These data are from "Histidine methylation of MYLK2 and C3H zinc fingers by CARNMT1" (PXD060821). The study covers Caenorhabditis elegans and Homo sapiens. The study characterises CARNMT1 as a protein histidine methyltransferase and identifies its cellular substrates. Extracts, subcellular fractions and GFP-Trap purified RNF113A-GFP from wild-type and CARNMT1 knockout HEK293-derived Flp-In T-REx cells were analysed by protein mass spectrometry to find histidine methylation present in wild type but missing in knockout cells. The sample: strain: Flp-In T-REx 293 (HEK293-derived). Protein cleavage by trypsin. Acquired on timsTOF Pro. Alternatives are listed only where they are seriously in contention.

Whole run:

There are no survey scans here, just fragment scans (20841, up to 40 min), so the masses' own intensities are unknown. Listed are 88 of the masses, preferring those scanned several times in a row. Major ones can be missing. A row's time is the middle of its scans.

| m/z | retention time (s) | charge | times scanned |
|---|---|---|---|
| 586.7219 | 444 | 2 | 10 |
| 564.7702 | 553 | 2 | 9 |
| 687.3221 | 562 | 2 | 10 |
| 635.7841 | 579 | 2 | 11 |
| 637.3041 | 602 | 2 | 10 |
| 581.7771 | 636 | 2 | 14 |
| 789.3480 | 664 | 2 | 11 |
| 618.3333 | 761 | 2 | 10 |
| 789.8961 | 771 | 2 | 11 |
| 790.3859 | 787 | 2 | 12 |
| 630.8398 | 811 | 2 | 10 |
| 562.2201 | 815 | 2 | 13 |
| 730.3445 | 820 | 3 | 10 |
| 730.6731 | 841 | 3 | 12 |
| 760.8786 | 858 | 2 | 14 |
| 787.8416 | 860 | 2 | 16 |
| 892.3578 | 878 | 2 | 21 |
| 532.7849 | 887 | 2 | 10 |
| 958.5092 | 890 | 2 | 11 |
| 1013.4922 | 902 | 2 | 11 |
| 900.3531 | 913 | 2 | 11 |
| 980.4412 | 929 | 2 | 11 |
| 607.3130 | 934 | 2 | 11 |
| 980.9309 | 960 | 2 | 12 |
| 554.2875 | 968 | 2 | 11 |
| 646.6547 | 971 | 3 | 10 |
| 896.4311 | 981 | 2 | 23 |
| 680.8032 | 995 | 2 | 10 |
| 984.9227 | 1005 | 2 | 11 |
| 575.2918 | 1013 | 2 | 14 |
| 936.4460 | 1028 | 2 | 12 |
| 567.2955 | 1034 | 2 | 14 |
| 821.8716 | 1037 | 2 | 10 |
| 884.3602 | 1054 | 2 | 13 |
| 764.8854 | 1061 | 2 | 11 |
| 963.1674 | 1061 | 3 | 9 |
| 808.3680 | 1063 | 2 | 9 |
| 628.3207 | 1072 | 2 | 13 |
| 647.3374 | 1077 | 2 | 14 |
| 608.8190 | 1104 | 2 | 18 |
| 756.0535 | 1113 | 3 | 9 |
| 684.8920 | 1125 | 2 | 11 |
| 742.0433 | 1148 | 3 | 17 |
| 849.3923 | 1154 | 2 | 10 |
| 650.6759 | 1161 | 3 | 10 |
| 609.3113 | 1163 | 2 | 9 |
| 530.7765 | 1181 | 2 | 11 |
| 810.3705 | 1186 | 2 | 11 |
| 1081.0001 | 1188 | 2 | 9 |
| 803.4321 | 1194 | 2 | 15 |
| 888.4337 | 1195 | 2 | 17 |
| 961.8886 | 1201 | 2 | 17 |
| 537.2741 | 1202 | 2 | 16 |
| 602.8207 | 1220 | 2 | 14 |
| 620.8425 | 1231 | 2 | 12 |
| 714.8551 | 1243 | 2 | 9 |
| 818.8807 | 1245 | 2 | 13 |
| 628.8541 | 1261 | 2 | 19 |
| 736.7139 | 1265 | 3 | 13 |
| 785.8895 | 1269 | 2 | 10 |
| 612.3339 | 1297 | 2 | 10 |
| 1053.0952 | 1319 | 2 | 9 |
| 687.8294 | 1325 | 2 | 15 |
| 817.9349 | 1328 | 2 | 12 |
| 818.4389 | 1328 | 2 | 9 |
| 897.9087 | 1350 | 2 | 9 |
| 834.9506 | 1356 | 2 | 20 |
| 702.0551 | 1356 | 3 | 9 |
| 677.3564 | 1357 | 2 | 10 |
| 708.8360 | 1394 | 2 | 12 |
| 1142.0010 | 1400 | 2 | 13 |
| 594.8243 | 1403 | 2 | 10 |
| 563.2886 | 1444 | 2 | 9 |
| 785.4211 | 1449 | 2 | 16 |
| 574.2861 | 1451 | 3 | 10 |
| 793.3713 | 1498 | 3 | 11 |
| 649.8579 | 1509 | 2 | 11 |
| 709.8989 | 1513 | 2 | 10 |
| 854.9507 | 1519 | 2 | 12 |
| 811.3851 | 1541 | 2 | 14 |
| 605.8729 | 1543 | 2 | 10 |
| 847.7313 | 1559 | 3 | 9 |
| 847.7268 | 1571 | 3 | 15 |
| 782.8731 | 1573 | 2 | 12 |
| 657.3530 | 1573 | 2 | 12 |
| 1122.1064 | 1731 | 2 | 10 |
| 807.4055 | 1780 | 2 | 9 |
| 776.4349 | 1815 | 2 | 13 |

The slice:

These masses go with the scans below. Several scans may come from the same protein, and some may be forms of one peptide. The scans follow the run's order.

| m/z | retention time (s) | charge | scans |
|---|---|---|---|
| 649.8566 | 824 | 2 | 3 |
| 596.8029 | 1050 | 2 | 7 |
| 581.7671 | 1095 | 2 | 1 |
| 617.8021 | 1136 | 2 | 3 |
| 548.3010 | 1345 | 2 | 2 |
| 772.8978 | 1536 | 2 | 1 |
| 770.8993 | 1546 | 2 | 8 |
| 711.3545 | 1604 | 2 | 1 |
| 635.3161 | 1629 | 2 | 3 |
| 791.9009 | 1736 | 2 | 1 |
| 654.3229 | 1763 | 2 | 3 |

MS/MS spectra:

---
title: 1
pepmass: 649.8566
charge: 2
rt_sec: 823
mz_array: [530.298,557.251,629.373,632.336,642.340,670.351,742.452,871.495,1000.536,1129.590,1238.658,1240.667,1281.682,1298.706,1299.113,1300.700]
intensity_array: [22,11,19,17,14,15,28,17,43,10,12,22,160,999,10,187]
Peak identities: 530.298 is y4; 557.251 is b4; 629.373 is y5; 642.340 is a5; 670.351 is b5; 742.452 is y6; 871.495 is y7; 1000.536 is y8; 1298.706 is precursor
Suggested sequence: [Acetyl]-KQEELVQQVR (0.35)
Source protein: Methyl-CpG-binding domain protein 3 (MBD3, O95983, Homo sapiens), if the peptide is right

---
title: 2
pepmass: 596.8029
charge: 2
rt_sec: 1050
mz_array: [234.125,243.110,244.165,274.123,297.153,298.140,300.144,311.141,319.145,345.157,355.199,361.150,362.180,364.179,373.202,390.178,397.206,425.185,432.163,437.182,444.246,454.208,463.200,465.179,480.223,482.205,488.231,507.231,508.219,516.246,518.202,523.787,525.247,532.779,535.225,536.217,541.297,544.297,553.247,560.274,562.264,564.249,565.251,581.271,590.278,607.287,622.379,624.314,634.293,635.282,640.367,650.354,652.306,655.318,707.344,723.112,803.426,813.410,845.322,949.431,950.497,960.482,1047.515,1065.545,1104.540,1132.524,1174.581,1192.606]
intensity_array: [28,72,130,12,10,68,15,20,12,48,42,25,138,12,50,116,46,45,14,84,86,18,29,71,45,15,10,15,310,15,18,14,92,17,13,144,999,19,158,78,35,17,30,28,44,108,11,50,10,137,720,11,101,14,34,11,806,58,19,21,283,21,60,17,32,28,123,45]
Peak identities: 243.110 is b3; 244.165 is y2; 298.140 is PAE internal; 311.141 is FY internal; 355.199 is y3-H2O; 362.180 is a4; 373.202 is y3; 390.178 is b4; 397.206 is VPAE internal; 444.246 is y4; 482.205 is GNFY internal; 525.247 is a5; 532.779 is y9²⁺; 535.225 is b5-H2O; 536.217 is b5-NH3; 541.297 is y5; 553.247 is b5; 624.314 is a6; 634.293 is b6-H2O; 635.282 is b6-NH3; 640.367 is y6; 652.306 is b6; 803.426 is y7; 949.431 is b9; 950.497 is y8; 1047.515 is y9-NH3; 1104.540 is y10-NH3; 1192.606 is precursor
Suggested sequence: AGNFYVPAEPK (0.99)
Source protein: Large ribosomal subunit protein uL30 (RPL7, P18124, Homo sapiens)

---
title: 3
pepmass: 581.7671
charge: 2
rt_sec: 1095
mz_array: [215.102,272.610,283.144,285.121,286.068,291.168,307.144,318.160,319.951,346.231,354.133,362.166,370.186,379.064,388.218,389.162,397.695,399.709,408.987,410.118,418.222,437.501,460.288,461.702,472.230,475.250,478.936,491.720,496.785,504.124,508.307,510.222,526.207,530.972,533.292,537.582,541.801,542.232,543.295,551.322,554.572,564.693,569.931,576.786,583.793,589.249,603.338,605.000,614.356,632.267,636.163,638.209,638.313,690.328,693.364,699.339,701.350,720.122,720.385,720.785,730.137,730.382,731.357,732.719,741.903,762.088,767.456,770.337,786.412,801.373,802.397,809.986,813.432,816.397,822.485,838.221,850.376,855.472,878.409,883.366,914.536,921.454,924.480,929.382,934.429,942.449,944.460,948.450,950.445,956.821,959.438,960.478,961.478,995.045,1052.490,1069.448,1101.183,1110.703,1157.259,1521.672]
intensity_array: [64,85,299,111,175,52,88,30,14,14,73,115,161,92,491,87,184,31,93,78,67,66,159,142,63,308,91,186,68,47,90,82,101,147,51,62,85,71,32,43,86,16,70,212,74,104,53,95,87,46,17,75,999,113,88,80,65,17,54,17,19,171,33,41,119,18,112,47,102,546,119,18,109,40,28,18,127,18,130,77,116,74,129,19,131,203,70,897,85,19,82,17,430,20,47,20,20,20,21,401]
Peak identities: 215.102 is b2; 291.168 is y3; 362.166 is b3; 388.218 is y4; 475.250 is y5; 638.313 is y6; 801.373 is y7; 948.450 is y8
Suggested sequence: DVFYYSPSGK (0.90)
Source protein: Methyl-CpG-binding domain protein 3 (MBD3, O95983, Homo sapiens)

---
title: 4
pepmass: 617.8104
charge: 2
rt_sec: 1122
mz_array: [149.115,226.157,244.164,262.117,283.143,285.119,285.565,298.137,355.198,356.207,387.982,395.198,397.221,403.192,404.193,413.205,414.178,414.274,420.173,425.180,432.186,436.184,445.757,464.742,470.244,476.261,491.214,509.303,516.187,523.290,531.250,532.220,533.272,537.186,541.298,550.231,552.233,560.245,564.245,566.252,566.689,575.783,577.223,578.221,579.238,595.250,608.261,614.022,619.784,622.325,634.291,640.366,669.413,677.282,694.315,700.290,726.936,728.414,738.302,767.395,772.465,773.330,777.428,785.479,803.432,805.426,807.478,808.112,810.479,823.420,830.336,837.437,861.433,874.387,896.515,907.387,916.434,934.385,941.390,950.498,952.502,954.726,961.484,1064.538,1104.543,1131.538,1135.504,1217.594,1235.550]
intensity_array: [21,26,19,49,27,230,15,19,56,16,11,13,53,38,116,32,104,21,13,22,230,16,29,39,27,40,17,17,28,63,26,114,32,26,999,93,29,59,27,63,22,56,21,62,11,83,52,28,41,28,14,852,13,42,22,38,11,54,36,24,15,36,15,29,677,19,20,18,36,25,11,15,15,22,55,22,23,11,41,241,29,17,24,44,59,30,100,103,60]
Against scan 2, this peptide measures about 42.01 Da heavier. Recurring here: scan 2's y2, y5, y6, y7 and y8. Shifted by that mass: scan 2's b3 to 285.119, b4 to 432.186, b5 to 595.250, b6 to 694.315.
Peak identities: 226.157 is y2-H2O; 244.164 is y2; 262.117 is NF internal; 285.119 is b3; 298.137 is PAE internal; 355.198 is y3-H2O; 404.193 is a4; 414.178 is b4-H2O; 425.180 is NFY internal; 432.186 is b4; 523.290 is y5-H2O; 541.298 is y5; 578.221 is b5-NH3; 595.250 is b5; 640.366 is y6; 694.315 is b6; 803.432 is y7; 950.498 is y8; 1064.538 is y9; 1104.543 is y10-NH3
Suggested sequence: [Acetyl]-AGNFYVPAEPK (0.85)
Source protein: Large ribosomal subunit protein uL30 (RPL7, P18124, Homo sapiens)

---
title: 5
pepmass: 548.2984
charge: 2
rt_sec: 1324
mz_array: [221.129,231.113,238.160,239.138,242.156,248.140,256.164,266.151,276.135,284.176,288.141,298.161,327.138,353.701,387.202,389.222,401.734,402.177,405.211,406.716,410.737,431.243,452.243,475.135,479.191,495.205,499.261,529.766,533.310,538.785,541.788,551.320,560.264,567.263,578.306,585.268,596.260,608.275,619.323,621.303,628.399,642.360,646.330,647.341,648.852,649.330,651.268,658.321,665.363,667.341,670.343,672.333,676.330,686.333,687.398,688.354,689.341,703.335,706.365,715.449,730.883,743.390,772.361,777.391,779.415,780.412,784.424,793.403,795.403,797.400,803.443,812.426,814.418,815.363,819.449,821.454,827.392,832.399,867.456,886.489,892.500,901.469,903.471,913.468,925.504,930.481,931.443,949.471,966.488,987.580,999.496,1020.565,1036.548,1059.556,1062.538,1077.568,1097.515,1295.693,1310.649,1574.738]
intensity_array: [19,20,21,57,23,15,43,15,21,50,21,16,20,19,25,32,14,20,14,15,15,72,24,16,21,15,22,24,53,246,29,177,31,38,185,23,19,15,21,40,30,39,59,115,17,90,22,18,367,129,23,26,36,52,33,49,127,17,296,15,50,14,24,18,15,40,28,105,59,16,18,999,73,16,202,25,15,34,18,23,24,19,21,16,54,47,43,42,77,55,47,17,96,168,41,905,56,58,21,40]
Peak identities: 239.138 is y4-NH3²⁺; 256.164 is a2; 266.151 is b2-H2O; 405.211 is GTFV internal; 406.716 is y7²⁺; 533.310 is y5-H2O; 551.320 is y5; 585.268 is b5-NH3; 647.341 is y6-H2O; 665.363 is y6; 703.335 is b6; 795.403 is y7-NH3; 812.426 is y7; 832.399 is b7-H2O; 925.504 is y8; 949.471 is b8
Suggested sequence: [Acetyl]-QIFNGTFVK (0.90)
Source protein: Large ribosomal subunit protein uL30 (RPL7, P18124, Homo sapiens)

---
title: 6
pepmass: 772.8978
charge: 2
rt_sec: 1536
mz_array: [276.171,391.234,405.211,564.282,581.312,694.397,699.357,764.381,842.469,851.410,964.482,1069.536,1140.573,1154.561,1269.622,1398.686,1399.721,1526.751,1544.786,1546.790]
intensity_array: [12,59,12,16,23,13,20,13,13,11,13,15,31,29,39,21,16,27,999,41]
Peak identities: 276.171 is b2; 391.234 is y3; 405.211 is b3; 564.282 is y4-NH3; 581.312 is y4; 694.397 is y5; 699.357 is y11²⁺; 764.381 is precursor-NH3²⁺; 851.410 is b7; 964.482 is b8; 1069.536 is y8; 1140.573 is y9; 1154.561 is b9; 1269.622 is y10; 1398.686 is b11; 1544.786 is precursor
Suggested sequence: FKEANNFLW[Trp->Kynurenin]PFK (0.90)
Source protein: Large ribosomal subunit protein uL30 (RPL7, P18124, Homo sapiens)

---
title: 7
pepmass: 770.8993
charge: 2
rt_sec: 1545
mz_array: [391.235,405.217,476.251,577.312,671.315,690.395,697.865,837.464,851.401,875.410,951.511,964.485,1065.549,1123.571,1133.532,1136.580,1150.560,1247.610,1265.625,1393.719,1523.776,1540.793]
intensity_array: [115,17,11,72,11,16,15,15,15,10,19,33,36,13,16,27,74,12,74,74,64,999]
Against scan 6, this peptide measures about 4.00 Da lighter. The peaks in common include scan 6's b3, b7, b8 and y3. Moved by the same mass: that scan's b9 to 1150.560, y4 to 577.312, y5 to 690.395, y8 to 1065.549, y9 to 1136.580.
Peak identities: 391.235 is y3; 405.217 is b3; 476.251 is b4; 577.312 is y4; 690.395 is y5; 837.464 is y6; 851.401 is b7; 951.511 is y7; 964.485 is b8; 1065.549 is y8; 1133.532 is b9-NH3; 1136.580 is y9; 1150.560 is b9; 1247.610 is b10; 1265.625 is y10; 1393.719 is y11; 1540.793 is precursor
Suggested sequence: FKEANNFLWPFK (0.99)
Source protein: Large ribosomal subunit protein uL30 (RPL7, P18124, Homo sapiens)

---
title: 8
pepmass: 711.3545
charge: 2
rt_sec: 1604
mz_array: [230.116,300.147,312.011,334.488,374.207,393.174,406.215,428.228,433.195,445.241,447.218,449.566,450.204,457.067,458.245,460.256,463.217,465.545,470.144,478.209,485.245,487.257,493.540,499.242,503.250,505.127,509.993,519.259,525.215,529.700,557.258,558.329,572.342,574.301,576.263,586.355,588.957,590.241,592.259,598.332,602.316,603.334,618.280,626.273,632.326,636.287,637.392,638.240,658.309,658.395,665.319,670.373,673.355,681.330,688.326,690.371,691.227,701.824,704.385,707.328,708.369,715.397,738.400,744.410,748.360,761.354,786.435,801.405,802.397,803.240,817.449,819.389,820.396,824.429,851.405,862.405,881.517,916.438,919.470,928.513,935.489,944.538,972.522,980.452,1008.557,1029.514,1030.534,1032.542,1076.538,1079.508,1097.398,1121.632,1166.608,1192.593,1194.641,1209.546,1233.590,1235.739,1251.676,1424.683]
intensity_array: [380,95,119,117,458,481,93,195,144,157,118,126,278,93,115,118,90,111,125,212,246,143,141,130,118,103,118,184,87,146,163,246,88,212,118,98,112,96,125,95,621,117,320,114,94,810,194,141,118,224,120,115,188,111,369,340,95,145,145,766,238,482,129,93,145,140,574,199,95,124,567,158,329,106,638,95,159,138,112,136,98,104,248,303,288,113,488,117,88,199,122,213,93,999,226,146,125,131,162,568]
Peak identities: 230.116 is y2; 374.207 is PYI internal; 393.174 is y3; 428.228 is IAWG internal; 445.241 is PYIA internal; 450.204 is y4; 478.209 is AWGY internal; 503.250 is EPYI internal; 602.316 is b5; 636.287 is y5; 707.328 is y6; 715.397 is b6; 786.435 is b7; 820.396 is y7; 972.522 is b8; 1192.593 is b10; 1209.546 is y10
Suggested sequence: IVEPYIAWGYPN (0.99)
Source protein: Large ribosomal subunit protein uL30 (RPL7, P18124, Homo sapiens)

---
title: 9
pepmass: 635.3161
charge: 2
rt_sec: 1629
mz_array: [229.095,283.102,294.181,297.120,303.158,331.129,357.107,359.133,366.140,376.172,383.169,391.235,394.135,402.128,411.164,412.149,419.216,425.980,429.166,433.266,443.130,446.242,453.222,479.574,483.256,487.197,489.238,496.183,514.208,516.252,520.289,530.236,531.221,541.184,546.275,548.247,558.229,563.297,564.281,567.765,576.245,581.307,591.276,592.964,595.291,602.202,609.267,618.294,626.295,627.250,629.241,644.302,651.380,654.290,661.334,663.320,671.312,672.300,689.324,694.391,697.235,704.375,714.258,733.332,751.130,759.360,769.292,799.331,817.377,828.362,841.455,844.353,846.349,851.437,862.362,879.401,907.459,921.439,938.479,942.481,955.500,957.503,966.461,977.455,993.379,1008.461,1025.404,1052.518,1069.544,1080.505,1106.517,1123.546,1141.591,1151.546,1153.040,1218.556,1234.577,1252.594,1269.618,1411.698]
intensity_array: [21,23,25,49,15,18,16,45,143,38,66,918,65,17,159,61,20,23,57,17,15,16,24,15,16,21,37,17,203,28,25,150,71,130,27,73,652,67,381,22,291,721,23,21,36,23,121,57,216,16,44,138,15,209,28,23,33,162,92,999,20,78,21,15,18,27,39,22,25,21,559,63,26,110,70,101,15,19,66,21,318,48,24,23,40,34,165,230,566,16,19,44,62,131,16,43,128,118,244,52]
Against scan 6, this peptide measures about 275.16 Da lighter. The peaks in common include that scan's y3, y4, y5 and y8. Moved by the same mass: that scan's b7 to 576.245 (b5 here), b8 to 689.324 (b6 here), b9 to 879.401 (b7 here).
Peak identities: 229.095 is NN internal; 294.181 is y2; 297.120 is b3-H2O; 391.235 is y3; 411.164 is b4-H2O; 412.149 is b4-NH3; 429.166 is b4; 548.247 is a5; 558.229 is b5-H2O; 563.297 is y4-H2O; 564.281 is y4-NH3; 576.245 is b5; 581.307 is y4; 661.334 is a6; 671.312 is b6-H2O; 672.300 is b6-NH3; 689.324 is b6; 694.391 is y5; 841.455 is y6; 862.362 is b7-NH3; 879.401 is b7; 938.479 is y7-NH3; 955.500 is y7; 1052.518 is y8-NH3; 1069.544 is y8; 1123.546 is y9-NH3; 1269.618 is precursor
Suggested sequence: EANNFLW[Trp->Kynurenin]PFK (0.90)
Source protein: Large ribosomal subunit protein uL30 (RPL7, P18124, Homo sapiens)

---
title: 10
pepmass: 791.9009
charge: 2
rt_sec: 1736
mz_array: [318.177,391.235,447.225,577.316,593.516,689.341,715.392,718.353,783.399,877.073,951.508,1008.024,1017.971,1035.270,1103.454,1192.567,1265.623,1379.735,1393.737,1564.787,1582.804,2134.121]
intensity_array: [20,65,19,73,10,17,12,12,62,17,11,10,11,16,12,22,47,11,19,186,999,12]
Compared with scan 7, this peptide measures about 42.00 Da heavier. Recurring here: scan 7's y3, y4, y7, y10 and y11. Moved by the same mass: that scan's b3 to 447.225, b9 to 1192.567.
Peak identities: 318.177 is b2; 391.235 is y3; 447.225 is b3; 577.316 is y4; 783.399 is precursor-NH3²⁺; 951.508 is y7; 1192.567 is b9; 1265.623 is y10; 1393.737 is y11; 1582.804 is precursor
Suggested sequence: [Acetyl]-FKEANNFLWPFK (0.90)
Source protein: Large ribosomal subunit protein uL30 (RPL7, P18124, Homo sapiens)

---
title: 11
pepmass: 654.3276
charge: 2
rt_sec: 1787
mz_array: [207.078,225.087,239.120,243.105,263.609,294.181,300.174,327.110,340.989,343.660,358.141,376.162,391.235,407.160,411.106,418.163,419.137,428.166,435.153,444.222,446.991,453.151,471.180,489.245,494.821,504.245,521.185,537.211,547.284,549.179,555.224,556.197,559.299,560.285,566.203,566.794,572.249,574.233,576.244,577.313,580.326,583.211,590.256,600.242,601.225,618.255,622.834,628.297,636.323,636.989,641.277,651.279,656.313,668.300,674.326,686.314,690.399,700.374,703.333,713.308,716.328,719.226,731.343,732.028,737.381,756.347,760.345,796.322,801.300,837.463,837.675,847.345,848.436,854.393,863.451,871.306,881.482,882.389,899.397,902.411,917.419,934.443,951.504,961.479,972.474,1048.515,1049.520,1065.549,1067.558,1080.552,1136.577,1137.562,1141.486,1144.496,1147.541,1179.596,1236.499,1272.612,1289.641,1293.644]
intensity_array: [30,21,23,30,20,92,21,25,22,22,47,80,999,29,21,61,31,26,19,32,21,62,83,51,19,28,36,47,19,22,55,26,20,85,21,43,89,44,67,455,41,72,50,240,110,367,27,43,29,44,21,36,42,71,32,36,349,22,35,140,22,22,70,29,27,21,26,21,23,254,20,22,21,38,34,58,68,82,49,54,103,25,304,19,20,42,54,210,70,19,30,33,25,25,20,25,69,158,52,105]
Against scan 10, this peptide measures about 275.15 Da lighter. Recurring here: scan 10's y3, y4 and y7. Shifted by that mass: that scan's b9 to 917.419 (b7 here).
Peak identities: 225.087 is b2-H2O; 294.181 is y2; 376.162 is NNF internal; 391.235 is y3; 471.180 is b4; 489.245 is NNFL internal; 559.299 is y4-H2O; 560.285 is y4-NH3; 577.313 is y4; 590.256 is a5; 600.242 is b5-H2O; 601.225 is b5-NH3; 618.255 is b5; 690.399 is y5; 731.343 is b6; 837.463 is y6; 899.397 is b7-H2O; 917.419 is b7; 951.504 is y7; 1048.515 is y8-NH3; 1049.520 is y8-NH3 isotope; 1065.549 is y8; 1136.577 is y9; 1144.496 is b9-NH3
Suggested sequence: [Acetyl]-EANNFLWPFK (0.90)
Source protein: Large ribosomal subunit protein uL30 (RPL7, P18124, Homo sapiens)

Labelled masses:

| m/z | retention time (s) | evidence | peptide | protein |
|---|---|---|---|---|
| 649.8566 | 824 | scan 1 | [Acetyl]-KQEELVQQVR (only a guess) | MBD3, if the peptide is right |
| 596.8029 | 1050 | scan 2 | AGNFYVPAEPK | RPL7 |
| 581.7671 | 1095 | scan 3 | DVFYYSPSGK | MBD3 |
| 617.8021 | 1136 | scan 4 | [Acetyl]-AGNFYVPAEPK | RPL7 |
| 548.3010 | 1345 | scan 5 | [Acetyl]-QIFNGTFVK | RPL7 |
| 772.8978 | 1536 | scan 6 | FKEANNFLW[Trp->Kynurenin]PFK | RPL7 |
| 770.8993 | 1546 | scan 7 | FKEANNFLWPFK | RPL7 |
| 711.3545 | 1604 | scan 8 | IVEPYIAWGYPN | RPL7 |
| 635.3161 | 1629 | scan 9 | EANNFLW[Trp->Kynurenin]PFK | RPL7 |
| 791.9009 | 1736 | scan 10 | [Acetyl]-FKEANNFLWPFK | RPL7 |
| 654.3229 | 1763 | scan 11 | [Acetyl]-EANNFLWPFK | RPL7 |

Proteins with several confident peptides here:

- Scans 2, 4, 5, 6, 7, 8, 9, 10 and 11: 5 peptides of Large ribosomal subunit protein uL30 (RPL7, P18124, Homo sapiens). These scans cover residues 78-88, 116-124, 135-146 and 201-212 of its 248 residues.